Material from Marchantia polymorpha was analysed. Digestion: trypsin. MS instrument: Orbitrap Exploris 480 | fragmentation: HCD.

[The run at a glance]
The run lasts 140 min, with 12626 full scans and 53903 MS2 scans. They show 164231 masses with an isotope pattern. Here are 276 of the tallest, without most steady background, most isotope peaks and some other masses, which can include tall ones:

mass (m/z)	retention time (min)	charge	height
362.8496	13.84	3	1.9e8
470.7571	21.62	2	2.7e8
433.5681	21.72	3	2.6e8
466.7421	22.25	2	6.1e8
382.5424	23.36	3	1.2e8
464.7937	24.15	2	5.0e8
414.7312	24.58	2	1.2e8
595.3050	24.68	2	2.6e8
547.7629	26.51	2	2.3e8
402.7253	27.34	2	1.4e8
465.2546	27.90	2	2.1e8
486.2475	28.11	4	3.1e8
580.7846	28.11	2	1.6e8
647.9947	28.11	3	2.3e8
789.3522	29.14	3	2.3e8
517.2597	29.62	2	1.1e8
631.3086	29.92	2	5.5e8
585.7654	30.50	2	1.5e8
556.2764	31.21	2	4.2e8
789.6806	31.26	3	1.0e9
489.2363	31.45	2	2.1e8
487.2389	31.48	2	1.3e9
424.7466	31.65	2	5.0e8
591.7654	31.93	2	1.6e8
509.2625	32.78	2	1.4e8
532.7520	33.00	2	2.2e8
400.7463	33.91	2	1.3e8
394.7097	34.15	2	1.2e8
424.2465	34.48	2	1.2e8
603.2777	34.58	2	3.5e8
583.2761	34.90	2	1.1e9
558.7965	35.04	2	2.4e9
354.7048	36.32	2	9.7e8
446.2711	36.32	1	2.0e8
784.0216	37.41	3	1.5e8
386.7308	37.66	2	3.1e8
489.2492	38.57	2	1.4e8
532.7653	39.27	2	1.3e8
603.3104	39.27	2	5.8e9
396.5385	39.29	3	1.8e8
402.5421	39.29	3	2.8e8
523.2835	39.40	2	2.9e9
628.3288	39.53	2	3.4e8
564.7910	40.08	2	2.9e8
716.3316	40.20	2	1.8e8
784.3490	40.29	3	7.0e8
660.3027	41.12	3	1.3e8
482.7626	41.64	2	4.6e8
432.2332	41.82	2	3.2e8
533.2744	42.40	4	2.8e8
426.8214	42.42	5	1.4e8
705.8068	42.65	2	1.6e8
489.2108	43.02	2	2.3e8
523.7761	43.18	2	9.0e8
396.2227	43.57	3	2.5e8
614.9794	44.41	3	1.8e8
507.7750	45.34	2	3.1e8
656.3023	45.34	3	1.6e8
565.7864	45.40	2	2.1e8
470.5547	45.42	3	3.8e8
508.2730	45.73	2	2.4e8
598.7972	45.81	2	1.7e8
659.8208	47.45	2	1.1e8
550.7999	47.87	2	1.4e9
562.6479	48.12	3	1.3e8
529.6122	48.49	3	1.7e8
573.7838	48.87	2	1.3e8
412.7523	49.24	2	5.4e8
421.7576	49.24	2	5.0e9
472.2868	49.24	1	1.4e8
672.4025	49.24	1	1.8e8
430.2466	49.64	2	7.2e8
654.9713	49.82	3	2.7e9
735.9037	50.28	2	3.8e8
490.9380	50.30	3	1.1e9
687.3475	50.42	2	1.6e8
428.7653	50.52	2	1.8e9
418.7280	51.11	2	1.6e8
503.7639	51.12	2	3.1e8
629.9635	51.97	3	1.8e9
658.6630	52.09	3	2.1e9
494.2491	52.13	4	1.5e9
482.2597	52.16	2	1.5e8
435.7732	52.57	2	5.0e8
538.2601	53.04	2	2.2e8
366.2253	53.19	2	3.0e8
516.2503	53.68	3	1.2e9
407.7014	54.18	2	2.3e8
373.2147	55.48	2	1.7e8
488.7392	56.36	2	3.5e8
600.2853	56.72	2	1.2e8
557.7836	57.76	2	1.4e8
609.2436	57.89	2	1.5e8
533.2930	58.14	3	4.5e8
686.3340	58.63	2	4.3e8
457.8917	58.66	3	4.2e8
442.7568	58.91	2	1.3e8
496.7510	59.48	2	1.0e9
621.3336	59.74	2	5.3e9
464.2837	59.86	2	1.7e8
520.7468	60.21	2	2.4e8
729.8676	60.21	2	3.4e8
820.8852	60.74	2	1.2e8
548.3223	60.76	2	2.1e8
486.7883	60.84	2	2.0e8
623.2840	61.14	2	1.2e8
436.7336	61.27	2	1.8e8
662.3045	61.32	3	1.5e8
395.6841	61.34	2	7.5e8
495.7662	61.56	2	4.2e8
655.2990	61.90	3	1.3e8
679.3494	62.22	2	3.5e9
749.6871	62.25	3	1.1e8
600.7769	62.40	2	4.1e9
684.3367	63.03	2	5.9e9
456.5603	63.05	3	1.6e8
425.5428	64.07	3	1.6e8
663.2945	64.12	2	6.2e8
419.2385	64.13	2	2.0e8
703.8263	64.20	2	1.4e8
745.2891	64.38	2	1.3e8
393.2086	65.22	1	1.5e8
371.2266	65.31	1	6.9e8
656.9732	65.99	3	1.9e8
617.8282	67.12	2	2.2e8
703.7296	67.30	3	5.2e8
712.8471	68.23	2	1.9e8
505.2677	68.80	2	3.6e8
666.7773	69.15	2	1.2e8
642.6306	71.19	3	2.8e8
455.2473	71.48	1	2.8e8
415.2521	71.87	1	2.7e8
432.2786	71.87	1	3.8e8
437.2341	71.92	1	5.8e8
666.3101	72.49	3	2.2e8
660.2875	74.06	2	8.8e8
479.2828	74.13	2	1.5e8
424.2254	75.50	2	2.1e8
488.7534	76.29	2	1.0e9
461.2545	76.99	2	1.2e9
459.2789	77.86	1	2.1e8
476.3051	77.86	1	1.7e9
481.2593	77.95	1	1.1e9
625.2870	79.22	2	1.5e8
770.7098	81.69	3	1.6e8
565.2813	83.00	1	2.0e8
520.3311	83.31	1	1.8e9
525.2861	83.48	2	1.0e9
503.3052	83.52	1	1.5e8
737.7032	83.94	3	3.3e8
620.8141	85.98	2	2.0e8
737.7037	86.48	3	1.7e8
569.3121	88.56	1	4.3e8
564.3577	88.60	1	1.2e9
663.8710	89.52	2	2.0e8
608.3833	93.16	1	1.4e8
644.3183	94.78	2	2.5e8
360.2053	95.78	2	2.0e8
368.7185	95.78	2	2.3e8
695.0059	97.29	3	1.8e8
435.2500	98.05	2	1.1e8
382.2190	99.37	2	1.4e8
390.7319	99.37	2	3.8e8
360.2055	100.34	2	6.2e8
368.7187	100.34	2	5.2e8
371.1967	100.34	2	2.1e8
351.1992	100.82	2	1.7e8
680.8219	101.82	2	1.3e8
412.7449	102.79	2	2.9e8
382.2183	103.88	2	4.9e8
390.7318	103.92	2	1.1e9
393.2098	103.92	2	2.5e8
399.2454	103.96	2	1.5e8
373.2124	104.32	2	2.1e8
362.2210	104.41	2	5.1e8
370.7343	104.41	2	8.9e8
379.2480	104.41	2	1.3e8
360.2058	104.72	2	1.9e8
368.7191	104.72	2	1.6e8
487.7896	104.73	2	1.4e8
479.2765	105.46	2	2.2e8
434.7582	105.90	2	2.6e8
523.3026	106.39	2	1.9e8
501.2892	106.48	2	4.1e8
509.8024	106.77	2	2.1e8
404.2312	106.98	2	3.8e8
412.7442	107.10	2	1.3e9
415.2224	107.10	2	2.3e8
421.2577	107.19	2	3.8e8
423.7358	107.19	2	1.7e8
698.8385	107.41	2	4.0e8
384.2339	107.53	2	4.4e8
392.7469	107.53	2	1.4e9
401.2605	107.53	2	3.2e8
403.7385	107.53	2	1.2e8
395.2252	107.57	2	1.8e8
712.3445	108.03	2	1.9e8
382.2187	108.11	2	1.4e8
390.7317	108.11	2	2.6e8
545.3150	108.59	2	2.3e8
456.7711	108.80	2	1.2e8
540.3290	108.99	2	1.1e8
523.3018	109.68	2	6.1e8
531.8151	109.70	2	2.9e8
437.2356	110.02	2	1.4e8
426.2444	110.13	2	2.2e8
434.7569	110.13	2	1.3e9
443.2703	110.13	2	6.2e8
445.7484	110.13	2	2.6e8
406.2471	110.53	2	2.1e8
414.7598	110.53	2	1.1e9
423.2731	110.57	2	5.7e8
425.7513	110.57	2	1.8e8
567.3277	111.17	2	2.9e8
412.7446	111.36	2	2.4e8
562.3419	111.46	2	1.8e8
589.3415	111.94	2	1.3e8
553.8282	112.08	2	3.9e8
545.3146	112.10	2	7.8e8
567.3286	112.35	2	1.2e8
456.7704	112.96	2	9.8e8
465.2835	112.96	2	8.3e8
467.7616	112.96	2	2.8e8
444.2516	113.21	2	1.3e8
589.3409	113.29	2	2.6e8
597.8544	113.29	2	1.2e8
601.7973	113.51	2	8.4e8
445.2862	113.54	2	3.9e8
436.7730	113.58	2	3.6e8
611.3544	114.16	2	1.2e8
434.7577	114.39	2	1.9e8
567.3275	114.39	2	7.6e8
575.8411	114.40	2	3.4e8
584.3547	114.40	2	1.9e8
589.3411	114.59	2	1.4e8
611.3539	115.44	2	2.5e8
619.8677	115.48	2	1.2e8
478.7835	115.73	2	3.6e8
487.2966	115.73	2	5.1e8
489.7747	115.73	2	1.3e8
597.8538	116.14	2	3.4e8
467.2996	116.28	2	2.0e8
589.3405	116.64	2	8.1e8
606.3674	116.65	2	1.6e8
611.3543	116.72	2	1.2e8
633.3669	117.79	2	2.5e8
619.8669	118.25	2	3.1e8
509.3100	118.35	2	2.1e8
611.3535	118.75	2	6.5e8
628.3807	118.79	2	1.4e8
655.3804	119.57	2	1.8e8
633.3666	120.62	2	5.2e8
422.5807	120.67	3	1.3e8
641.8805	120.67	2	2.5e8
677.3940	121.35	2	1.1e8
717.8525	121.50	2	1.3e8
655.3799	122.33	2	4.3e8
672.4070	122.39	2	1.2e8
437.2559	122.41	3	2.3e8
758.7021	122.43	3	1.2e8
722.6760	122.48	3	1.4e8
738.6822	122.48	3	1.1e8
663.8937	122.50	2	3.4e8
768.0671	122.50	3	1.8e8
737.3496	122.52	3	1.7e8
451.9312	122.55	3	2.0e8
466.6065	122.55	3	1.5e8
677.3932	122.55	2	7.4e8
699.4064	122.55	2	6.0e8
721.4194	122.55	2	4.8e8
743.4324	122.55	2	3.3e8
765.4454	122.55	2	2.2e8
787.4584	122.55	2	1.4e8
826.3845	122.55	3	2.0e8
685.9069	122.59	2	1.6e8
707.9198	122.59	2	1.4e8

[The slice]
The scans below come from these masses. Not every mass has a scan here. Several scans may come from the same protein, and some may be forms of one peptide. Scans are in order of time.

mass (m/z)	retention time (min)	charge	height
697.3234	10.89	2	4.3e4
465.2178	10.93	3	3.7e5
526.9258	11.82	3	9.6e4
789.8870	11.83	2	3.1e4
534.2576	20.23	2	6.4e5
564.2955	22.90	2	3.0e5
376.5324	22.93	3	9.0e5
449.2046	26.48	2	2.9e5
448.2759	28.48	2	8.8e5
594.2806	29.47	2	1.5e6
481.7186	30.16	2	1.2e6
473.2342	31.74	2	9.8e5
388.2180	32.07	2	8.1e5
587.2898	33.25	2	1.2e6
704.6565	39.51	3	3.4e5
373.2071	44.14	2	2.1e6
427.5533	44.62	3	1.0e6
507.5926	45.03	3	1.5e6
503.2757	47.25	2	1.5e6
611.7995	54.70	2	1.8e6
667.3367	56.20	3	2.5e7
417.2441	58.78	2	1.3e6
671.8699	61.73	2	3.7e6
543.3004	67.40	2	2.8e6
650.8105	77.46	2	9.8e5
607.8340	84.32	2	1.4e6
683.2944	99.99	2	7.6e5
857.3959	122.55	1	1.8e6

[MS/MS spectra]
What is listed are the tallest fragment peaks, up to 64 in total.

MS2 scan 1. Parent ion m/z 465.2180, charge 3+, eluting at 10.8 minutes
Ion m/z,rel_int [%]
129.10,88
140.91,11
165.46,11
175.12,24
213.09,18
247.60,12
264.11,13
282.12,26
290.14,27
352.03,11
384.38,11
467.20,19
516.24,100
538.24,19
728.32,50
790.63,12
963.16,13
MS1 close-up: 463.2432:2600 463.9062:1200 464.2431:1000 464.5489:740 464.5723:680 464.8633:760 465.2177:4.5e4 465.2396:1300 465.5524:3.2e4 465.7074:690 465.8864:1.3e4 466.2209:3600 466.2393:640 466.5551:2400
Explained peaks:
m/z 175.12: y1
m/z 290.14: y2
m/z 516.24: y4
m/z 728.32: y6
m/z 282.12: b3
m/z 467.20: b5
m/z 538.24: b6
m/z 264.11: b3-H2O
m/z 213.09: int. PD
Potential peptides:
- SGHANAKPDPEDR - very high, 99%

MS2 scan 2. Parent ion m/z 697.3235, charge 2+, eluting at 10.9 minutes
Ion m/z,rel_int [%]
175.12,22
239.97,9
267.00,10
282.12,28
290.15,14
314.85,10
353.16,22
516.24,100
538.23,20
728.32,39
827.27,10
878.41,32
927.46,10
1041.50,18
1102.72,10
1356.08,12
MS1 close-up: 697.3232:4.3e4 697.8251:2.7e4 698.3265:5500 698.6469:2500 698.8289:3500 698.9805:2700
The same neutral mass as scan 1, in a different charge state and at about the same time. Shared peaks include scan 1's b3, b6, y1, y2, y4 and y6.
Explained peaks:
m/z 175.12: y1
m/z 290.15: y2
m/z 516.24: y4
m/z 728.32: y6
m/z 1041.50: y9
m/z 282.12: b3
m/z 353.16: b4
m/z 538.23: b6
m/z 878.41: b9
Potential peptides:
- SGHANAKPDPEDR - very high, 99%

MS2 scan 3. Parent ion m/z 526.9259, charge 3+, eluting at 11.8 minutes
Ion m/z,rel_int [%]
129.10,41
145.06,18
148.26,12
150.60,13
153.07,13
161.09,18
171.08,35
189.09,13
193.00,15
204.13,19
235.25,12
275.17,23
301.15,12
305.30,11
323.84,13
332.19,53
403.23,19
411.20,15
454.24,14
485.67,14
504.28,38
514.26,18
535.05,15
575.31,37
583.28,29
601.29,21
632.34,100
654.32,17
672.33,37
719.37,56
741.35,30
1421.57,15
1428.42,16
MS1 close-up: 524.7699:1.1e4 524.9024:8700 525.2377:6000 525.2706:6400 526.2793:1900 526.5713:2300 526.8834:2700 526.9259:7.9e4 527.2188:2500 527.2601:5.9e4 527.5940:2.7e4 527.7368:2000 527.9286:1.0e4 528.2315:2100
Explained peaks:
m/z 204.13: y2
m/z 275.17: y3
m/z 332.19: y4
m/z 403.23: y5
m/z 504.28: y6
m/z 575.31: y7
m/z 632.34: y8
m/z 719.37: y9
m/z 514.26: b4
m/z 601.29: b5
m/z 301.15: b5^2
m/z 672.33: b6
m/z 129.10: y1-H2O
m/z 583.28: b5-H2O
m/z 654.32: b6-H2O
m/z 741.35: b7-H2O
m/z 145.06: int. SG
m/z 161.09: int. ST-CO
m/z 171.08: int. ST-H2O
m/z 189.09: int. ST
Potential peptides:
- KQQESASTSGATAGAGK - very high, 99%

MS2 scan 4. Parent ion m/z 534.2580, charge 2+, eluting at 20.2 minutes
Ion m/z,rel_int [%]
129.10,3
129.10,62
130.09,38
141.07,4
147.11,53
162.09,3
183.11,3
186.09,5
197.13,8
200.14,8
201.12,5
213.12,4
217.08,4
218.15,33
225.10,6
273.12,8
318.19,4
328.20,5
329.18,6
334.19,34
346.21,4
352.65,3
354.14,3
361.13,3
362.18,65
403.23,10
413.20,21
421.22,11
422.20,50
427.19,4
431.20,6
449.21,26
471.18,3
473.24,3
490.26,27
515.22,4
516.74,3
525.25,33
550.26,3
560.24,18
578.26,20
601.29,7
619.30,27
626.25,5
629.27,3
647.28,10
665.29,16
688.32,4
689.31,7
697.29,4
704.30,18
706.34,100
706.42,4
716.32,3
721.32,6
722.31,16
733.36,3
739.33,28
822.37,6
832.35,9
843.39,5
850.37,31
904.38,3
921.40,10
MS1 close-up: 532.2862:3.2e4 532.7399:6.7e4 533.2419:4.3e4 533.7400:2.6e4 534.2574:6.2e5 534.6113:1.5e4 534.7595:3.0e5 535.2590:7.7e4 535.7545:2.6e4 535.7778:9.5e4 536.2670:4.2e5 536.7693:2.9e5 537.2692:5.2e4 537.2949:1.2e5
Explained peaks:
m/z 147.11: y1
m/z 218.15: y2
m/z 346.21: y3
m/z 403.23: y4
m/z 490.26: y5
m/z 619.30: y6
m/z 706.34: y7
m/z 843.39: y8
m/z 422.20: y8^2
m/z 362.18: b3
m/z 449.21: b4
m/z 578.26: b5
m/z 665.29: b6
m/z 722.31: b7
m/z 850.37: b8
m/z 921.40: b9
m/z 129.10: y1-H2O
m/z 130.09: y1-NH3
m/z 200.14: y2-H2O
m/z 201.12: y2-NH3
m/z 328.20: y3-H2O
m/z 329.18: y3-NH3
m/z 473.24: y5-NH3
m/z 601.29: y6-H2O
m/z 688.32: y7-H2O
m/z 689.31: y7-NH3
m/z 413.20: y8-H2O^2
m/z 431.20: b4-H2O
m/z 560.24: b5-H2O
m/z 647.28: b6-H2O
m/z 704.30: b7-H2O
m/z 352.65: b7-H2O^2
m/z 832.35: b8-H2O
m/z 904.38: b9-NH3
m/z 197.13: a2
m/z 334.19: a3
m/z 421.22: a4
m/z 550.26: a5
m/z 822.37: a8
m/z 525.25: prec-H2O^2
m/z 186.09: int. GQ
m/z 217.08: int. SE
m/z 225.10: int. HS
m/z 273.12: int. SGQ
m/z 354.14: int. HSE
m/z 361.13: int. SESG
Potential peptides:
- [Gln->pyro-Glu]-QLHSESGQAK - very high, 99%

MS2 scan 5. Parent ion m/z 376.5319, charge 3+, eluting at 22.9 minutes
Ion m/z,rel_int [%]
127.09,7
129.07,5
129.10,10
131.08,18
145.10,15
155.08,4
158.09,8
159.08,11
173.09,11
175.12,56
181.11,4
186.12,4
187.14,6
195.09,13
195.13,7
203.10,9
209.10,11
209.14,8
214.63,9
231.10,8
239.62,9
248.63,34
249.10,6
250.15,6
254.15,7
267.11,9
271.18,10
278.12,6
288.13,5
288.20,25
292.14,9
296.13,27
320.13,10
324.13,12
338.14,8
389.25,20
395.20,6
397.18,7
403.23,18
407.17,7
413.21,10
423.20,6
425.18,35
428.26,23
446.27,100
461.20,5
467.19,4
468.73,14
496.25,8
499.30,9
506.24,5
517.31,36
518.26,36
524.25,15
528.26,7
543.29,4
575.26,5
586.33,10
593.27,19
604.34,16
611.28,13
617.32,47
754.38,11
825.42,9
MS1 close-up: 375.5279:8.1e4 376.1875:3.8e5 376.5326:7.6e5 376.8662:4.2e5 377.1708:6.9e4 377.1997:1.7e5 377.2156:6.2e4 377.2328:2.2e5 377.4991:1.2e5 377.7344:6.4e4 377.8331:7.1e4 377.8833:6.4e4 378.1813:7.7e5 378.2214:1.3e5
Explained peaks:
m/z 175.12: y1
m/z 288.20: y2
m/z 389.25: y3
m/z 195.13: y3^2
m/z 446.27: y4
m/z 517.31: y5
m/z 604.34: y6
m/z 159.08: b2
m/z 296.13: b3
m/z 425.18: b4
m/z 524.25: b5
m/z 611.28: b6
m/z 158.09: y1-NH3
m/z 271.18: y2-NH3
m/z 186.12: y3-H2O^2
m/z 428.26: y4-H2O
m/z 214.63: y4-H2O^2
m/z 499.30: y5-H2O
m/z 250.15: y5-H2O^2
m/z 586.33: y6-H2O
m/z 278.12: b3-H2O
m/z 407.17: b4-H2O
m/z 506.24: b5-H2O
m/z 593.27: b6-H2O
m/z 131.08: a2
m/z 397.18: a4
m/z 496.25: a5
m/z 129.07: int. AG
m/z 195.09: int. GH
m/z 249.10: int. HE-H2O
m/z 267.11: int. HE
m/z 324.13: int. GHE
m/z 423.20: int. GHEV
Potential peptides:
- TGHEVSAGTIR - very high, 99%
Another precursor seems to contribute: ATEAHVDVER, charge 3, m/z 376.19; its peaks: b2 173.09, y3 403.23, y4 518.26, y5 617.32, y6 754.38, y7 825.42

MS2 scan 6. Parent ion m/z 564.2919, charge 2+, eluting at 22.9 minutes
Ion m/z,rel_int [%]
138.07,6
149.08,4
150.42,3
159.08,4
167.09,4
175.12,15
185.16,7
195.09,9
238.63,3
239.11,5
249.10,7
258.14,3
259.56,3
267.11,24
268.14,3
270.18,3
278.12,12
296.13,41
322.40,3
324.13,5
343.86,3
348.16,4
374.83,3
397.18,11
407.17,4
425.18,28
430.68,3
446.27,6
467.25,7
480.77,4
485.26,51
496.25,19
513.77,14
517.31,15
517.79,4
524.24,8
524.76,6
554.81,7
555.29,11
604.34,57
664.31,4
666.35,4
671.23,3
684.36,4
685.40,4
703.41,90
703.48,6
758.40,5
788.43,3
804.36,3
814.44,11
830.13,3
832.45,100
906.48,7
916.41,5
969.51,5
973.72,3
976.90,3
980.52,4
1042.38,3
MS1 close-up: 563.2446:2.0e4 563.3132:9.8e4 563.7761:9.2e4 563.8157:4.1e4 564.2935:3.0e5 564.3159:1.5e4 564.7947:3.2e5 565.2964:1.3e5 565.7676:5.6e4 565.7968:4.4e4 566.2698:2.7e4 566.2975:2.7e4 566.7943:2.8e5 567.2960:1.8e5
Same neutral mass as scan 5, in a different charge state and at about the same time. Recurring here: that scan's b2, b3, b4, b5, y1, y4, y5 and y6.
Explained peaks:
m/z 175.12: y1
m/z 446.27: y4
m/z 517.31: y5
m/z 604.34: y6
m/z 703.41: y7
m/z 832.45: y8
m/z 969.51: y9
m/z 485.26: y9^2
m/z 513.77: y10^2
m/z 159.08: b2
m/z 296.13: b3
m/z 425.18: b4
m/z 524.24: b5
m/z 685.40: y7-H2O
m/z 814.44: y8-H2O
m/z 278.12: b3-H2O
m/z 407.17: b4-H2O
m/z 664.31: b7-H2O
m/z 268.14: a3
m/z 397.18: a4
m/z 496.25: a5
m/z 555.29: prec-H2O^2
m/z 167.09: int. GH-CO
m/z 195.09: int. GH
m/z 239.11: int. HE-CO
m/z 249.10: int. HE-H2O
m/z 258.14: int. VSA
m/z 267.11: int. HE
m/z 324.13: int. GHE
Potential peptides:
- TGHEVSAGTIR - very high, 99%

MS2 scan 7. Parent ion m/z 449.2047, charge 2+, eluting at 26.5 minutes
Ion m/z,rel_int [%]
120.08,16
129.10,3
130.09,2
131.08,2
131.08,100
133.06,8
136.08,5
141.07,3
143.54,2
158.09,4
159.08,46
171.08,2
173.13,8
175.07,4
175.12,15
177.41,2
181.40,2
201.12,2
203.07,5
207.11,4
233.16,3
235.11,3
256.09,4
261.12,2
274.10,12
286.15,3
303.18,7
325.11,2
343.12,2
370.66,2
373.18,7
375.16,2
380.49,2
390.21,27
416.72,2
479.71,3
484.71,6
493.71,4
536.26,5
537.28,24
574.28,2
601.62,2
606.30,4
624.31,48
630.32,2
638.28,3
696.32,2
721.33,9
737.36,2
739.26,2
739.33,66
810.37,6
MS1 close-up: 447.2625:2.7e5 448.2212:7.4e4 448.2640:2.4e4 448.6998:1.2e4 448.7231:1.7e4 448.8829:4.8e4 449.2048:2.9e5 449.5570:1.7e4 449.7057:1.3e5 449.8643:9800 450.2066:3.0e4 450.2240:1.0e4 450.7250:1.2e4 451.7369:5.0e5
Explained peaks:
m/z 175.12: y1
m/z 303.18: y3
m/z 390.21: y4
m/z 537.28: y5
m/z 624.31: y6
m/z 739.33: y7
m/z 810.37: y8
m/z 159.08: b2
m/z 274.10: b3
m/z 158.09: y1-NH3
m/z 286.15: y3-NH3
m/z 373.18: y4-NH3
m/z 606.30: y6-H2O
m/z 721.33: y7-H2O
m/z 141.07: b2-H2O
m/z 256.09: b3-H2O
m/z 343.12: b4-H2O
m/z 131.08: a2
m/z 175.07: int. DS-CO
m/z 203.07: int. DS
m/z 207.11: int. SF-CO
m/z 235.11: int. SF
m/z 120.08: imm(F)
Potential peptides:
- SADSFSGAR - very high, 99%

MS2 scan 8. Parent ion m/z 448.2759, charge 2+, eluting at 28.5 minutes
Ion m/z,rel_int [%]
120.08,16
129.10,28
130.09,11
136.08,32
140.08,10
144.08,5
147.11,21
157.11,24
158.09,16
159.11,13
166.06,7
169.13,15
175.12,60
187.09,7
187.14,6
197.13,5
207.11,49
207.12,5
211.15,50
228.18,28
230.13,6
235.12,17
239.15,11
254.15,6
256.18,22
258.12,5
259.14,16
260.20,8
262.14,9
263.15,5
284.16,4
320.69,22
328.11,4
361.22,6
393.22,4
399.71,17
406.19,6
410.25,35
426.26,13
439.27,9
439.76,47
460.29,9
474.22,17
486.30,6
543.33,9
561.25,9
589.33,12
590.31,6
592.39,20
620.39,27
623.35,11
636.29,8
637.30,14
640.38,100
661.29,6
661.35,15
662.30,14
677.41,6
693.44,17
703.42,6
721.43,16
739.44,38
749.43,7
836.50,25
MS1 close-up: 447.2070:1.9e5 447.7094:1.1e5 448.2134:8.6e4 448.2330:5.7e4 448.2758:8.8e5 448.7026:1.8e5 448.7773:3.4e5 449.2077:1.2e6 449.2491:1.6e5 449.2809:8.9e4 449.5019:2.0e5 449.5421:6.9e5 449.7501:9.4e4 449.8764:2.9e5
Explained peaks:
m/z 175.12: y1
m/z 486.30: y4
m/z 543.33: y5
m/z 640.38: y6
m/z 320.69: y6^2
m/z 739.44: y7
m/z 256.18: b2
m/z 410.25: b4
m/z 254.15: b5^2
m/z 620.39: b6
m/z 721.43: b7
m/z 361.22: b7^2
m/z 157.11: y1-H2O
m/z 158.09: y1-NH3
m/z 259.14: y2-NH3
m/z 623.35: y6-NH3
m/z 239.15: b2-NH3
m/z 393.22: b4-NH3
m/z 703.42: b7-H2O
m/z 228.18: a2
m/z 592.39: a6
m/z 693.44: a7
m/z 439.27: prec-H2O^2
m/z 439.76: prec-NH3^2
m/z 169.13: int. VP-CO
m/z 197.13: int. VP
Potential peptides:
- RVPGPLTR - very high, 99%

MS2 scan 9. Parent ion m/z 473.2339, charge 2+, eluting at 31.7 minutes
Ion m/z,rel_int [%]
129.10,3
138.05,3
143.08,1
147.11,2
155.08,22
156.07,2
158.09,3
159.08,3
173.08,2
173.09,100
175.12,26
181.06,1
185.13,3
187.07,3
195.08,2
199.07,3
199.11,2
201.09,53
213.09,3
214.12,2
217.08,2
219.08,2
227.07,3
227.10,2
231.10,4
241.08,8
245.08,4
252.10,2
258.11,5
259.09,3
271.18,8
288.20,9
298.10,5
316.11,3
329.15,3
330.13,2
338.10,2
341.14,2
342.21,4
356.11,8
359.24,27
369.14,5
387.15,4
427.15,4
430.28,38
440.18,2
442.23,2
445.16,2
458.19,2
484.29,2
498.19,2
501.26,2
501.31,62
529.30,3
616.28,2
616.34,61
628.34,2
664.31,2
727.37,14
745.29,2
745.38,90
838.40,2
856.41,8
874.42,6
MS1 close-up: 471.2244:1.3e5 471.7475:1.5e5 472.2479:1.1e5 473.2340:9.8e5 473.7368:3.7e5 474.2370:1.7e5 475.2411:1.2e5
Explained peaks:
m/z 175.12: y1
m/z 288.20: y2
m/z 359.24: y3
m/z 430.28: y4
m/z 501.31: y5
m/z 616.34: y6
m/z 745.38: y7
m/z 874.42: y8
m/z 201.09: b2
m/z 330.13: b3
m/z 445.16: b4
m/z 158.09: y1-NH3
m/z 271.18: y2-NH3
m/z 342.21: y3-NH3
m/z 484.29: y5-NH3
m/z 727.37: y7-H2O
m/z 856.41: y8-H2O
m/z 427.15: b4-H2O
m/z 498.19: b5-H2O
m/z 173.09: a2
m/z 143.08: int. AA
m/z 159.08: int. DA-CO
m/z 185.13: int. AL
m/z 187.07: int. DA
m/z 214.12: int. AAA
m/z 217.08: int. ED-CO
m/z 227.07: int. ED-H2O
m/z 231.10: int. EE-CO
m/z 241.08: int. EE-H2O
m/z 245.08: int. ED
m/z 258.11: int. DAA
m/z 259.09: int. EE
m/z 298.10: int. EDA-H2O
m/z 316.11: int. EDA
m/z 329.15: int. DAAA
m/z 387.15: int. EDAA
Potential peptides:
- AEEDAAALR - very high, 99%

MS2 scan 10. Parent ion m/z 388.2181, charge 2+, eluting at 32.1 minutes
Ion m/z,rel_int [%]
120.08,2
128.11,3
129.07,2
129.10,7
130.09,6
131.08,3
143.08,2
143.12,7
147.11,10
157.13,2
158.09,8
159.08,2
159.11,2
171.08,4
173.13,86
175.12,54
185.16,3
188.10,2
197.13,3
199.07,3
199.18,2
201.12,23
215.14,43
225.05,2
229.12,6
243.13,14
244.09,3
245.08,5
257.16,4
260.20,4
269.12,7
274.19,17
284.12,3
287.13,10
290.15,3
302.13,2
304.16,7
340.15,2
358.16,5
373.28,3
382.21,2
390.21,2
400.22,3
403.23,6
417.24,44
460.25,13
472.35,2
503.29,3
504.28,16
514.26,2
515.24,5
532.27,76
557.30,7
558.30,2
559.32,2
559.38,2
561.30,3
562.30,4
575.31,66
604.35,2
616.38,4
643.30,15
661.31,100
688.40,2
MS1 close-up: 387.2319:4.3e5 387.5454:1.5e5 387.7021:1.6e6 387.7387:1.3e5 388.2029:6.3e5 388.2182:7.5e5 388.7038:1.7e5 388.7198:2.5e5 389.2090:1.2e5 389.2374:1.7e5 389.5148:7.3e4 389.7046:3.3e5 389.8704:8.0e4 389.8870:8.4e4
Explained peaks:
m/z 175.12: y1
m/z 274.19: y2
m/z 403.23: y3
m/z 504.28: y4
m/z 575.31: y5
m/z 688.40: y6
m/z 201.12: b2
m/z 158.09: y1-NH3
m/z 257.16: y2-NH3
m/z 557.30: y5-H2O
m/z 173.13: a2
m/z 284.12: int. ATE-H2O
m/z 302.13: int. ATE
Potential peptides:
- SLATEVR - very high, 98%

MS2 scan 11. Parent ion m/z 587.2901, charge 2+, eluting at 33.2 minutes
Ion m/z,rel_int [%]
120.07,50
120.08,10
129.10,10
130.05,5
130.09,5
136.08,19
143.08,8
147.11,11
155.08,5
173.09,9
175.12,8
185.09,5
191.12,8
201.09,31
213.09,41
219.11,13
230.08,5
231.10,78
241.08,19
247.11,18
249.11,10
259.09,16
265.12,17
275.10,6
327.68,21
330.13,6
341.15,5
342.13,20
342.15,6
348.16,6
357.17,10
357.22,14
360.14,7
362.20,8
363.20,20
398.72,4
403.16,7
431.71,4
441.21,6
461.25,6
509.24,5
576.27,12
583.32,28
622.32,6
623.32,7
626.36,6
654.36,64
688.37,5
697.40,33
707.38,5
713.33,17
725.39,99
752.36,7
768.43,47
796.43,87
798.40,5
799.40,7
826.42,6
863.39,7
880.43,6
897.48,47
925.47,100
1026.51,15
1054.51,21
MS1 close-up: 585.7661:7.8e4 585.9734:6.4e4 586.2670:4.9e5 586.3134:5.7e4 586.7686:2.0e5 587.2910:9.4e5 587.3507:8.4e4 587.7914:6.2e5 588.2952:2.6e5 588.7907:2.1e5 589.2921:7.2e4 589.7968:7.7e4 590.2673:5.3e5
Explained peaks:
m/z 120.07: y1
m/z 249.11: y2
m/z 357.22: b3
m/z 583.32: b5
m/z 654.36: b6
m/z 327.68: b6^2
m/z 725.39: b7
m/z 363.20: b7^2
m/z 796.43: b8
m/z 398.72: b8^2
m/z 925.47: b9
m/z 1054.51: b10
m/z 231.10: y2-H2O
m/z 360.14: y3-H2O
m/z 707.38: b7-H2O
m/z 626.36: a6
m/z 697.40: a7
m/z 768.43: a8
m/z 897.48: a9
m/z 1026.51: a10
m/z 143.08: int. AA
m/z 173.09: int. EA-CO
m/z 201.09: int. EA
m/z 241.08: int. EE-H2O
m/z 259.09: int. EE
m/z 330.13: int. AEE
Potential peptides:
- RVTPEAAAEET - very high, 99%

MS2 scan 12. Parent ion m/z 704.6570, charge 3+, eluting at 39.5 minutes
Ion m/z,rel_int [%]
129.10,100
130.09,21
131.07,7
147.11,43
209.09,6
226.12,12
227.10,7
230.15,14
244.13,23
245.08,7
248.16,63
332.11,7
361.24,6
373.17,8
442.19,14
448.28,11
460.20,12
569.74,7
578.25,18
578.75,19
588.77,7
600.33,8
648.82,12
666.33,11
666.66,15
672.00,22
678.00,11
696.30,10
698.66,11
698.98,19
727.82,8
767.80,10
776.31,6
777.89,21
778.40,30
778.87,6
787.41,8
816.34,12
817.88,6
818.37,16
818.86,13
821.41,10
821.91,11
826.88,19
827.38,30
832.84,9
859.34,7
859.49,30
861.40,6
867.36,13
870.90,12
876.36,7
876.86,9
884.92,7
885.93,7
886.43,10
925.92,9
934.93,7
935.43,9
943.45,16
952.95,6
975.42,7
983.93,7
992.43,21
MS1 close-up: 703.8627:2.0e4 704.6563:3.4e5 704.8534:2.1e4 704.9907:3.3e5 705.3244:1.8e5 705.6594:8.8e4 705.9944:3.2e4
Explained peaks:
m/z 147.11: y1
m/z 248.16: y2
m/z 361.24: y3
m/z 448.28: y4
m/z 859.49: y8
m/z 648.82: y12^2
m/z 826.88: y16^2
m/z 934.93: y18^2
m/z 992.43: y19^2
m/z 244.13: b2
m/z 373.17: b3
m/z 460.20: b4
m/z 816.34: b8
m/z 776.31: b15^2
m/z 832.84: b16^2
m/z 876.36: b17^2
m/z 129.10: y1-H2O
m/z 130.09: y1-NH3
m/z 230.15: y2-H2O
m/z 777.89: y16-H3PO4^2
m/z 817.88: y16-H2O^2
m/z 818.37: y16-NH3^2
m/z 821.41: y17-H3PO4^2
m/z 861.40: y17-H2O^2
m/z 885.93: y18-H3PO4^2
m/z 925.92: y18-H2O^2
m/z 943.45: y19-H3PO4^2
m/z 226.12: b2-H2O
m/z 227.10: b2-NH3
m/z 442.19: b4-H2O
m/z 578.25: b12-H3PO4^2
m/z 827.38: b17-H3PO4^2
m/z 867.36: b17-H2O^2
m/z 672.00: prec-H3PO4^3
m/z 698.66: prec-H2O^3
m/z 698.98: prec-NH3^3
m/z 245.08: int. DE
m/z 332.11: int. DES
m/z 578.75: b12-H3PO4^2 isotope
m/z 821.91: y17-H3PO4^2 isotope
m/z 876.86: b17^2 isotope
m/z 886.43: y18-H3PO4^2 isotope
m/z 935.43: y18^2 isotope
Potential peptides:
- KDESPGSDGGRS[Phospho]PSNLSITK - high, 95%

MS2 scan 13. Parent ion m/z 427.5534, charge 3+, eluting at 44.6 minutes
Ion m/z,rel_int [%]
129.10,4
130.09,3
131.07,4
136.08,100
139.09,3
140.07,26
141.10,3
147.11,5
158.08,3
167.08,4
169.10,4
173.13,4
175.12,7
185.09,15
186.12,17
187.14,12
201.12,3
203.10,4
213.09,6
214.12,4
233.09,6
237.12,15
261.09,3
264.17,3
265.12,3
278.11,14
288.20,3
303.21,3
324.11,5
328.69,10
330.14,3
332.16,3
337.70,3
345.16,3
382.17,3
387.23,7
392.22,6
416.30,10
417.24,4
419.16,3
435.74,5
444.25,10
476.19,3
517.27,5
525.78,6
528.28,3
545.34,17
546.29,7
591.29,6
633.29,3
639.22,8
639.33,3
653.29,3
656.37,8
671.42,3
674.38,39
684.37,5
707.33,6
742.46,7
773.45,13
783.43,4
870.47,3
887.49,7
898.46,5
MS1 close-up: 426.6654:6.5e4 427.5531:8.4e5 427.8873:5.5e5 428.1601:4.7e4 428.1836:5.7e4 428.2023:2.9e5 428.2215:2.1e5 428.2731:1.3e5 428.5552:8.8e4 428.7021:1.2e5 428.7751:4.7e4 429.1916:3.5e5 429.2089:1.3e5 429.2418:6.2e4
Explained peaks:
m/z 147.11: y1
m/z 303.21: y2
m/z 416.30: y3
m/z 545.34: y4
m/z 674.38: y5
m/z 337.70: y5^2
m/z 773.45: y6
m/z 387.23: y6^2
m/z 887.49: y7
m/z 444.25: y7^2
m/z 525.78: y8^2
m/z 129.10: y1-H2O
m/z 130.09: y1-NH3
m/z 264.17: y4-H2O^2
m/z 656.37: y5-H2O
m/z 328.69: y5-H2O^2
m/z 870.47: y7-NH3
m/z 435.74: y7-NH3^2
m/z 517.27: y8-NH3^2
m/z 213.09: b2-H2O
m/z 203.10: a2
m/z 186.12: int. NV-CO
m/z 214.12: int. NV
m/z 237.12: int. TY-CO
m/z 265.12: int. TY
m/z 278.11: int. YN
m/z 528.28: int. EELR
m/z 136.08: imm(Y)
Potential peptides:
- ETYNVEELRK - very high, 99%

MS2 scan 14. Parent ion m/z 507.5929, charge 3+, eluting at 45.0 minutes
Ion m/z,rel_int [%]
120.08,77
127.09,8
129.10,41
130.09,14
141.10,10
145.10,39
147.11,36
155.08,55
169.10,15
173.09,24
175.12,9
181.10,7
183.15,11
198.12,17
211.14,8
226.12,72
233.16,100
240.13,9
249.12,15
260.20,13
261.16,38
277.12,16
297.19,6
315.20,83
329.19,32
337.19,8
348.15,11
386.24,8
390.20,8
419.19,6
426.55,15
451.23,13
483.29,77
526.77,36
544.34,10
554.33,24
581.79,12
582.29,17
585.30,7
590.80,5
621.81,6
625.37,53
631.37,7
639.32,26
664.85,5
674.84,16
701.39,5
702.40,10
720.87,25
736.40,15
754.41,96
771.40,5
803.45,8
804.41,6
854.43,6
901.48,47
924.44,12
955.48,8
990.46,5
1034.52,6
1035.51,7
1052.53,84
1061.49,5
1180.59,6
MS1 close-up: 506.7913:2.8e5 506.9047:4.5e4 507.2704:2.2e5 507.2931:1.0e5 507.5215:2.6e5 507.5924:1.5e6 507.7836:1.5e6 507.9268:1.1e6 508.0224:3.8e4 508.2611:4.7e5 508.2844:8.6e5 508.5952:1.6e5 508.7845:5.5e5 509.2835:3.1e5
Explained peaks: no ion series assigned
Potential peptides: none found
Some peaks fit a peptide that may have been co-isolated: IFEAAPAPAK, charge 2, m/z 507.78; its peaks: y1 147.11, b2 261.16, y3 315.20, y4 386.24, b3 390.20, y5 483.29, y6 554.33, y7 625.37, y8 754.41, y9 901.48

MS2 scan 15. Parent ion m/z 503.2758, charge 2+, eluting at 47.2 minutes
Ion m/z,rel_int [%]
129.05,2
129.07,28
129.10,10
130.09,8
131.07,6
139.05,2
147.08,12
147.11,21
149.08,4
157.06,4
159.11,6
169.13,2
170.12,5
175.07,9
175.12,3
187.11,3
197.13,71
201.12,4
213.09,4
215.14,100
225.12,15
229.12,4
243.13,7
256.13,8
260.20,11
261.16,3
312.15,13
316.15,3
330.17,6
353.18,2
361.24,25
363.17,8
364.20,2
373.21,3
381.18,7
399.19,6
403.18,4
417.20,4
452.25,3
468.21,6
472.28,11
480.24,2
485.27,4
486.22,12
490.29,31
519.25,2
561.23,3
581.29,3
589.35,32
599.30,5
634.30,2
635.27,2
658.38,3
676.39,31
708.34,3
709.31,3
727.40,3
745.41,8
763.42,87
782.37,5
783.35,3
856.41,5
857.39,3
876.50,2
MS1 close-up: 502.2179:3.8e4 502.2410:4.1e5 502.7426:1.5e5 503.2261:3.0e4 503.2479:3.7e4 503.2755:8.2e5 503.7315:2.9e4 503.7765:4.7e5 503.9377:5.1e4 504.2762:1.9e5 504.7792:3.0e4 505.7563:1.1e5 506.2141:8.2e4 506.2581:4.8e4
Explained peaks:
m/z 147.11: y1
m/z 260.20: y2
m/z 361.24: y3
m/z 490.29: y4
m/z 589.35: y5
m/z 676.39: y6
m/z 763.42: y7
m/z 876.50: y8
m/z 243.13: b2
m/z 330.17: b3
m/z 417.20: b4
m/z 129.10: y1-H2O
m/z 130.09: y1-NH3
m/z 472.28: y4-H2O
m/z 658.38: y6-H2O
m/z 745.41: y7-H2O
m/z 373.21: y7-H2O^2
m/z 225.12: b2-H2O
m/z 312.15: b3-H2O
m/z 399.19: b4-H2O
m/z 215.14: a2
m/z 147.08: int. SS-CO
m/z 157.06: int. SS-H2O
m/z 159.11: int. SV-CO
m/z 175.07: int. SS
m/z 187.11: int. SV
m/z 201.12: int. IS
m/z 229.12: int. VE
m/z 316.15: int. SVE
m/z 403.18: int. SSVE
Potential peptides:
- EISSVETLK - very high, 99%

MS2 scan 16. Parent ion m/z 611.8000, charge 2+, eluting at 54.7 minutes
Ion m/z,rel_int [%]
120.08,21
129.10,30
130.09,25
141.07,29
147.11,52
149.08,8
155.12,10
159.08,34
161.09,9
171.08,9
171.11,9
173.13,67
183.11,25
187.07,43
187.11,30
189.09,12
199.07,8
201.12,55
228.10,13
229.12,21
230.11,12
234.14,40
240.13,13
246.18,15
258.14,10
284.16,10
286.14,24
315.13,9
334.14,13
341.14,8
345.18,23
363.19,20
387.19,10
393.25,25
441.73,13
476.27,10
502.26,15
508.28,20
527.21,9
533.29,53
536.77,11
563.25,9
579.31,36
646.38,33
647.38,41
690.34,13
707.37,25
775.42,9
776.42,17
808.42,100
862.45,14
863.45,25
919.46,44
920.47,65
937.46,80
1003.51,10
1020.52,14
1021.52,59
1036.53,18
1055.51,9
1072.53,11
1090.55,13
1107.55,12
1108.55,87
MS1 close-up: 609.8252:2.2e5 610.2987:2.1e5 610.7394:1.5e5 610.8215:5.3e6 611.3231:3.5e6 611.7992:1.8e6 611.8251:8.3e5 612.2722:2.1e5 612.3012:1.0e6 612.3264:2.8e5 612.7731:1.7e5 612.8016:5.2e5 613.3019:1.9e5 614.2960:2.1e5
Explained peaks:
m/z 147.11: y1
m/z 246.18: y2
m/z 393.25: y3
m/z 508.28: y4
m/z 579.31: y5
m/z 707.37: y6
m/z 808.42: y7
m/z 937.46: y8
m/z 1036.53: y9
m/z 187.07: b2
m/z 286.14: b3
m/z 129.10: y1-H2O
m/z 130.09: y1-NH3
m/z 690.34: y6-NH3
m/z 159.08: a2
m/z 258.14: a3
m/z 315.13: int. QAD
m/z 334.14: int. ADF
m/z 120.08: imm(F)
Potential peptides:
- ADVETQADFVK - very high, 99%
Another precursor seems to contribute: ISTGSELGLESK, charge 2, m/z 610.82; its peaks: b2 201.12, y2 234.14, y3 363.19, y4 476.27, y5 533.29, y6 646.38, y7 775.42, y8 862.45, y10 1020.52, y11 1107.55

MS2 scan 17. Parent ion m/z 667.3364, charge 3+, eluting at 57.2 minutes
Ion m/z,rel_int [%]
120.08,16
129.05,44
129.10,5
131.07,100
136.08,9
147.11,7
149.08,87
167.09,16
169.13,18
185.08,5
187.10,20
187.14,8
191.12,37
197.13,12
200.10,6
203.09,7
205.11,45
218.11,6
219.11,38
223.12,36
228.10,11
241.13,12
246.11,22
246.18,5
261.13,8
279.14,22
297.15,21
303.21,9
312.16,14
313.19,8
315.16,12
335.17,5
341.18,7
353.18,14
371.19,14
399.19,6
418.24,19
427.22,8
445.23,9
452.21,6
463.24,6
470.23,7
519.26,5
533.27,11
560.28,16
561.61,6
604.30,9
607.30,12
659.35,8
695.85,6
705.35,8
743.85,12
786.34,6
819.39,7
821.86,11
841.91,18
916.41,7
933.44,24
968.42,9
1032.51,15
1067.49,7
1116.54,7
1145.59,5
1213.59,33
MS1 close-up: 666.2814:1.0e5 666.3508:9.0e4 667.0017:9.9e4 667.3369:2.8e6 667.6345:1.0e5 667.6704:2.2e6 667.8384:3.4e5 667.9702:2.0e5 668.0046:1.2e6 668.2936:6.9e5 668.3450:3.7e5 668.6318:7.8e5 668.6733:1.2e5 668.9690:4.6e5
Explained peaks:
m/z 147.11: y1
m/z 246.18: y2
m/z 1116.54: y9
m/z 1213.59: y10
m/z 607.30: y10^2
m/z 743.85: y13^2
m/z 841.91: y15^2
m/z 561.61: y15^3
m/z 219.11: b2
m/z 129.10: y1-H2O
m/z 191.12: a2
m/z 120.08: imm(F)
Potential peptides:
- AFVPVDSAPPKEEEEEVK - moderate, 80%
- something else - very low, 20%

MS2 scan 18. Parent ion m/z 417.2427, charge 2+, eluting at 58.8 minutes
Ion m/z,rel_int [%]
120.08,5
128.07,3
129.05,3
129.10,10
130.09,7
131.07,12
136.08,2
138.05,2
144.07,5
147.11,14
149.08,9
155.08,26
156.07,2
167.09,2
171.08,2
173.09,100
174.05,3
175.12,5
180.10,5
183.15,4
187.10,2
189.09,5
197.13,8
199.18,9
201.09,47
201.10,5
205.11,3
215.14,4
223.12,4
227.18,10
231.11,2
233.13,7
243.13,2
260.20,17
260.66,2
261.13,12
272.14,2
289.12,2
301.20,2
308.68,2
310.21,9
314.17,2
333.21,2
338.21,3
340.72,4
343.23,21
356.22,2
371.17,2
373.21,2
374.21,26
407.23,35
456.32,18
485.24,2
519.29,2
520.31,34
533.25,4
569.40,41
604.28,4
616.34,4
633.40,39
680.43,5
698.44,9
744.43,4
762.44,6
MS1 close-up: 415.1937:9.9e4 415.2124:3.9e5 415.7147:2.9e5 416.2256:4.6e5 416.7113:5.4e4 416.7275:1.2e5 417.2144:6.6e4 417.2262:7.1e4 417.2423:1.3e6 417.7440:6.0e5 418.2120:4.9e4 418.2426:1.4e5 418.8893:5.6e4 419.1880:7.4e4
Explained peaks:
m/z 147.11: y1
m/z 260.20: y2
m/z 407.23: y3
m/z 520.31: y4
m/z 260.66: y4^2
m/z 633.40: y5
m/z 762.44: y6
m/z 201.09: b2
m/z 314.17: b3
m/z 129.10: y1-H2O
m/z 130.09: y1-NH3
m/z 343.23: y3-CH4SO
m/z 456.32: y4-CH4SO
m/z 569.40: y5-CH4SO
m/z 698.44: y6-CH4SO
m/z 744.43: y6-H2O
m/z 373.21: y6-NH3^2
m/z 173.09: a2
m/z 199.18: int. LI-CO
m/z 215.14: int. EL-CO
m/z 227.18: int. LI
m/z 233.13: int. IM[Oxidation]-CO
m/z 243.13: int. EL
m/z 261.13: int. IM[Oxidation]
m/z 338.21: int. ELI-H2O
m/z 356.22: int. ELI
m/z 374.21: int. LIM[Oxidation]
Potential peptides:
- AELIM[Oxidation]LK - very high, 98%

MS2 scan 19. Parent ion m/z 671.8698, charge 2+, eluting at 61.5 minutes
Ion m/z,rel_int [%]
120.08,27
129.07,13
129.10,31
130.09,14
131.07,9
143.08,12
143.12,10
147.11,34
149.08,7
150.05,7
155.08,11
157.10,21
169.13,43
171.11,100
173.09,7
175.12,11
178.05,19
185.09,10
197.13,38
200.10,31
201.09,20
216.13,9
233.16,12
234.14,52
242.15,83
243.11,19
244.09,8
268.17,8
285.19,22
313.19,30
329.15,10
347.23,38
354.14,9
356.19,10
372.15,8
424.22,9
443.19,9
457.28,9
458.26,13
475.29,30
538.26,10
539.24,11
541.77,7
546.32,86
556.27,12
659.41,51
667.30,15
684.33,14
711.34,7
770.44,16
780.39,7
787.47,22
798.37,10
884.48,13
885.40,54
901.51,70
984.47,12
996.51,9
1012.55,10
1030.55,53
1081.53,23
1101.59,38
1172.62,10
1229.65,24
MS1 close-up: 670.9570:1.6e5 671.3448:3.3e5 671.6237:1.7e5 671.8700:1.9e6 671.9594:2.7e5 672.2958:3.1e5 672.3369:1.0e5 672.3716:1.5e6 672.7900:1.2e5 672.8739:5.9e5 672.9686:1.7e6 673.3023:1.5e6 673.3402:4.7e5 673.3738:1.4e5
Explained peaks:
m/z 147.11: y1
m/z 234.14: y2
m/z 347.23: y3
m/z 475.29: y4
m/z 546.32: y5
m/z 659.41: y6
m/z 787.47: y7
m/z 901.51: y8
m/z 1030.55: y9
m/z 1101.59: y10
m/z 1172.62: y11
m/z 1229.65: y12
m/z 171.11: b2
m/z 242.15: b3
m/z 313.19: b4
m/z 556.27: b6
m/z 684.33: b7
m/z 996.51: b10
m/z 129.10: y1-H2O
m/z 130.09: y1-NH3
m/z 216.13: y2-H2O
m/z 457.28: y4-H2O
m/z 458.26: y4-NH3
m/z 770.44: y7-NH3
m/z 884.48: y8-NH3
m/z 1012.55: y9-H2O
m/z 424.22: b5-H2O
m/z 538.26: b6-H2O
m/z 539.24: b6-NH3
m/z 667.30: b7-NH3
m/z 780.39: b8-NH3
m/z 143.12: a2
m/z 285.19: a4
m/z 129.07: int. GA
m/z 143.08: int. AA
m/z 173.09: int. AE-CO
m/z 200.10: int. AQ
m/z 201.09: int. AE
m/z 243.11: int. NQ
m/z 244.09: int. EN
m/z 329.15: int. GAAE
m/z 354.14: int. ENQ-H2O
m/z 356.19: int. NQI
m/z 372.15: int. ENQ
m/z 443.19: int. AENQ
Potential peptides:
- LGAAENQIAQLSK - very high, 99%

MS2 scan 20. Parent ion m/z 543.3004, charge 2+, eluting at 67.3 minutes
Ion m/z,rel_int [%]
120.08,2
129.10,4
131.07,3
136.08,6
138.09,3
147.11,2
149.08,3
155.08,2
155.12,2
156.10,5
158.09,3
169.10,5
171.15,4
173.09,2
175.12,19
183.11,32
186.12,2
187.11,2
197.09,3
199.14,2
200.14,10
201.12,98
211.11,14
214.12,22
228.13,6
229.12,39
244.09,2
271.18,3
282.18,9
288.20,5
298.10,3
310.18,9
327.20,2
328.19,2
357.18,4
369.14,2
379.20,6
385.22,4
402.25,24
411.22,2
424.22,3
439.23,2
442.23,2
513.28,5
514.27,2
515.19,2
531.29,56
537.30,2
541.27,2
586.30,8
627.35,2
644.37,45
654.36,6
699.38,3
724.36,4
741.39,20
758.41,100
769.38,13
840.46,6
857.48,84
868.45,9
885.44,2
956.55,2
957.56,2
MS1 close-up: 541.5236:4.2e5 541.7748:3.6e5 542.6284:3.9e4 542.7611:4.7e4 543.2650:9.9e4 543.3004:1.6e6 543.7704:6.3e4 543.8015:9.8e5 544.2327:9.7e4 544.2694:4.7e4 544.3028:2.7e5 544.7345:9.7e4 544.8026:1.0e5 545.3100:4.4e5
Explained peaks:
m/z 175.12: y1
m/z 288.20: y2
m/z 402.25: y3
m/z 531.29: y4
m/z 644.37: y5
m/z 758.41: y6
m/z 857.48: y7
m/z 956.55: y8
m/z 229.12: b2
m/z 328.19: b3
m/z 442.23: b4
m/z 158.09: y1-NH3
m/z 271.18: y2-NH3
m/z 385.22: y3-NH3
m/z 513.28: y4-H2O
m/z 514.27: y4-NH3
m/z 627.35: y5-NH3
m/z 741.39: y6-NH3
m/z 840.46: y7-NH3
m/z 211.11: b2-H2O
m/z 310.18: b3-H2O
m/z 424.22: b4-H2O
m/z 537.30: b5-H2O
m/z 201.12: a2
m/z 171.15: int. VV-CO
m/z 186.12: int. VN-CO
m/z 199.14: int. VV
m/z 200.14: int. NI-CO
m/z 214.12: int. VN
m/z 228.13: int. NI
m/z 244.09: int. EN
m/z 327.20: int. VNI
m/z 357.18: int. NIE
m/z 957.56: y8 isotope
Potential peptides:
- EVVNIENLR - very high, 99%
Another precursor seems to contribute: EADAIFYTR, charge 2, m/z 543.26; its peaks: y3 439.23, y4 586.30, y5 699.38, y7 885.44

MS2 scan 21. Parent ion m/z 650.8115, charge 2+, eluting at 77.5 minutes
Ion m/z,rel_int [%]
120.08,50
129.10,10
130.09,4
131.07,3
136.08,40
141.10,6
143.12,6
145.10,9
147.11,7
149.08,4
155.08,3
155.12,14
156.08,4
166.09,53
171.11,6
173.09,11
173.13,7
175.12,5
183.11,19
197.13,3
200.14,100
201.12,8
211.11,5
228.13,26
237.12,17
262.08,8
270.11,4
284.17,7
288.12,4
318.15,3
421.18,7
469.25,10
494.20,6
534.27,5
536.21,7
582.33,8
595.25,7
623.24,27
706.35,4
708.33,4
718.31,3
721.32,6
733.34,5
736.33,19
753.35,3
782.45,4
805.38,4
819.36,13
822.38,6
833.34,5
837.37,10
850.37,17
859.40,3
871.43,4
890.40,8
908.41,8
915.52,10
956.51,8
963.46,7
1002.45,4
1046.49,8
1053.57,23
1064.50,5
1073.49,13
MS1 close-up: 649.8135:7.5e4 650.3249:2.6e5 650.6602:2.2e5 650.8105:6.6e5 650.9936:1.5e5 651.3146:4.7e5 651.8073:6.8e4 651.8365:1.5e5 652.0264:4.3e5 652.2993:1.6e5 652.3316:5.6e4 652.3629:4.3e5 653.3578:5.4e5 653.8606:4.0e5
Explained peaks:
m/z 166.09: y1
m/z 237.12: y2
m/z 871.43: y8
m/z 1073.49: y10
m/z 228.13: b2
m/z 721.32: b7
m/z 850.37: b8
m/z 963.46: b9
m/z 1064.50: b10
m/z 211.11: b2-NH3
m/z 833.34: b8-NH3
m/z 1046.49: b10-H2O
m/z 200.14: a2
m/z 822.38: a8
m/z 145.10: int. TA-CO
m/z 155.08: int. GP
m/z 173.09: int. TA
m/z 173.13: int. LS-CO
m/z 183.11: int. LS-H2O
m/z 201.12: int. LS
m/z 270.11: int. DGP
m/z 421.18: int. GPHE
m/z 120.08: imm(F)
Potential peptides:
- NLSDGPHEITAF - very high, 99%

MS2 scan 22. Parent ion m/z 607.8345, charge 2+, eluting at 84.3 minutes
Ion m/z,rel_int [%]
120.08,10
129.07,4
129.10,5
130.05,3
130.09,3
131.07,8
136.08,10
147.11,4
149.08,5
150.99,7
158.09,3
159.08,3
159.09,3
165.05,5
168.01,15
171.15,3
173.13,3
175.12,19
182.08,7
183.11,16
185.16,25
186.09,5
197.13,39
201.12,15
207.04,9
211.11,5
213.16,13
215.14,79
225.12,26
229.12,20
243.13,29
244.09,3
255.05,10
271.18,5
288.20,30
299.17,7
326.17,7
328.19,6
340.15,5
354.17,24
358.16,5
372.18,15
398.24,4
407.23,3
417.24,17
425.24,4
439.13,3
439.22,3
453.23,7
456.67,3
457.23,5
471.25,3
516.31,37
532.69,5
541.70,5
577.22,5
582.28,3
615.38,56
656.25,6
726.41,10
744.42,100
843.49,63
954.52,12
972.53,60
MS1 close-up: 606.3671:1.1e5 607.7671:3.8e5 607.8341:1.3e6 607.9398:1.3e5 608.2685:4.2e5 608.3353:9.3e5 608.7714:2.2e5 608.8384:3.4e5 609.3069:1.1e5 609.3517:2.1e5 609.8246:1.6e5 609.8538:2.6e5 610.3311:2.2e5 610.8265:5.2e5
Explained peaks:
m/z 175.12: y1
m/z 288.20: y2
m/z 417.24: y3
m/z 516.31: y4
m/z 615.38: y5
m/z 744.42: y6
m/z 843.49: y7
m/z 972.53: y8
m/z 243.13: b2
m/z 372.18: b3
m/z 471.25: b4
m/z 158.09: y1-NH3
m/z 271.18: y2-NH3
m/z 726.41: y6-H2O
m/z 954.52: y8-H2O
m/z 225.12: b2-H2O
m/z 354.17: b3-H2O
m/z 453.23: b4-H2O
m/z 582.28: b5-H2O
m/z 215.14: a2
m/z 201.12: int. EV-CO
m/z 211.11: int. EV-H2O
m/z 229.12: int. EV
m/z 328.19: int. VEV
m/z 340.15: int. EVE-H2O
m/z 358.16: int. EVE
m/z 457.23: int. EVEV
Potential peptides:
- ELEVEVVELR - very high, 99%

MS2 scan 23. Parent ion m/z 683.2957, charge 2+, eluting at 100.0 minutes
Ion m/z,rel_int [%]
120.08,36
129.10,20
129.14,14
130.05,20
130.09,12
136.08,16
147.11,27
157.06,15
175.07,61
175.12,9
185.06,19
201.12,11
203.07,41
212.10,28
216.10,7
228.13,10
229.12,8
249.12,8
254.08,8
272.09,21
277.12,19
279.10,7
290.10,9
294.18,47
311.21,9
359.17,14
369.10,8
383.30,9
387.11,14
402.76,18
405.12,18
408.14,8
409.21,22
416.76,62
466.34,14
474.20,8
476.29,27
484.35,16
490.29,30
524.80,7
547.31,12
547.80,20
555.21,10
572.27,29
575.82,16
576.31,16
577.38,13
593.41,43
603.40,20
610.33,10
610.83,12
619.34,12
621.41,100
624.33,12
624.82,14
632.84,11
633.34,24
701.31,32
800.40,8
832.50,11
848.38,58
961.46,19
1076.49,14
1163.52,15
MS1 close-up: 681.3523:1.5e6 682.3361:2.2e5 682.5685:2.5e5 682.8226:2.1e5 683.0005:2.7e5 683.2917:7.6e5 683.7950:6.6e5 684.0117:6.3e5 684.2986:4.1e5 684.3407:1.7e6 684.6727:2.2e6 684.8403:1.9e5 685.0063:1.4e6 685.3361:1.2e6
Explained peaks:
m/z 147.11: y1
m/z 294.18: y2
m/z 409.21: y3
m/z 572.27: y4
m/z 701.31: y5
m/z 848.38: y6
m/z 961.46: y7
m/z 1076.49: y8
m/z 1163.52: y9
m/z 203.07: b2
m/z 290.10: b3
m/z 405.12: b4
m/z 129.10: y1-H2O
m/z 130.09: y1-NH3
m/z 185.06: b2-H2O
m/z 272.09: b3-H2O
m/z 387.11: b4-H2O
m/z 175.07: a2
m/z 408.14: int. EYD
m/z 555.21: int. FEYD
m/z 120.08: imm(F)
m/z 136.08: imm(Y)
Potential peptides:
- DSSDLFEYDFK - very high, 99%

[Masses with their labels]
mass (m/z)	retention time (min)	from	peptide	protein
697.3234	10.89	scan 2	SGHANAKPDPEDR	Peptidase C14 caspase domain-containing protein (A0A176VKF0)
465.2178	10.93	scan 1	SGHANAKPDPEDR	Peptidase C14 caspase domain-containing protein (A0A176VKF0)
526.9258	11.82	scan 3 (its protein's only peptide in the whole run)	KQQESASTSGATAGAGK	Signal recognition particle 19 kDa protein (A0A176VVA1) (rests on one peptide)
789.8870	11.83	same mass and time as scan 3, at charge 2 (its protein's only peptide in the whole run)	KQQESASTSGATAGAGK	Signal recognition particle 19 kDa protein (A0A176VVA1) (rests on one peptide)
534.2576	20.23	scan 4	[Gln->pyro-Glu]-QLHSESGQAK	Protein CHUP1, chloroplastic (A0A176WMQ7)
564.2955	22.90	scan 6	TGHEVSAGTIR	Peptidase C14 caspase domain-containing protein (A0A176VKF0)
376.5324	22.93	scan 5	TGHEVSAGTIR	Peptidase C14 caspase domain-containing protein (A0A176VKF0)
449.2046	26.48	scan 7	SADSFSGAR	Protein CHUP1, chloroplastic (A0A176WMQ7)
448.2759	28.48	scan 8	RVPGPLTR	Protein CHUP1, chloroplastic (A0A176WMQ7)
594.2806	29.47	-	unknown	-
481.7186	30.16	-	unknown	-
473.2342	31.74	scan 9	AEEDAAALR	Protein CHUP1, chloroplastic (A0A176WMQ7)
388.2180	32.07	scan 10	SLATEVR	Protein CHUP1, chloroplastic (A0A176WMQ7)
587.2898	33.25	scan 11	RVTPEAAAEET	Protein CHUP1, chloroplastic (A0A176WMQ7)
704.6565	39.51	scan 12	KDESPGSDGGRS[Phospho]PSNLSITK	Protein CHUP1, chloroplastic (A0A176WMQ7)
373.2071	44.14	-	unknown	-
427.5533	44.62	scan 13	ETYNVEELRK	Protein CHUP1, chloroplastic (A0A176WMQ7)
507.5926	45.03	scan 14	unknown	-
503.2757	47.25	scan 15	EISSVETLK	Protein CHUP1, chloroplastic (A0A176WMQ7)
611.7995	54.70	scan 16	ADVETQADFVK	Protein CHUP1, chloroplastic (A0A176WMQ7)
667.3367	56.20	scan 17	AFVPVDSAPPKEEEEEVK (uncertain)	Protein CHUP1, chloroplastic (A0A176WMQ7), if the peptide is right
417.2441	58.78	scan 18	AELIM[Oxidation]LK	Protein CHUP1, chloroplastic (A0A176WMQ7)
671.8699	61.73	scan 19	LGAAENQIAQLSK	Protein CHUP1, chloroplastic (A0A176WMQ7)
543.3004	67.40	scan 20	EVVNIENLR	Protein CHUP1, chloroplastic (A0A176WMQ7)
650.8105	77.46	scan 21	NLSDGPHEITAF	Protein CHUP1, chloroplastic (A0A176WMQ7)
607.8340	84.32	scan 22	ELEVEVVELR	Protein CHUP1, chloroplastic (A0A176WMQ7)
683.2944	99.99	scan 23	DSSDLFEYDFK	Protein CHUP1, chloroplastic (A0A176WMQ7)
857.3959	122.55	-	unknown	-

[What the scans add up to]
- Scans 1, 2, 5 and 6: 2 peptides of Peptidase C14 caspase domain-containing protein (AXG93_237s1000, A0A176VKF0). These scans cover residues 199-209 and 287-299 of its 389 residues.
- Scans 4, 7, 8, 9, 10, 11, 12, 13, 15, 16, 18, 19, 20, 21, 22 and 23: 16 peptides of Protein CHUP1, chloroplastic (AXG93_1593s1130, A0A176WMQ7). These scans cover residues 127-134, 165-175, 260-278, 280-288, 304-320, 356-365, 382-394, 404-412, 520-528, 595-606, 610-629, 835-852 and 1046-1056 of its 1056 residues. Scan 17 may belong here too.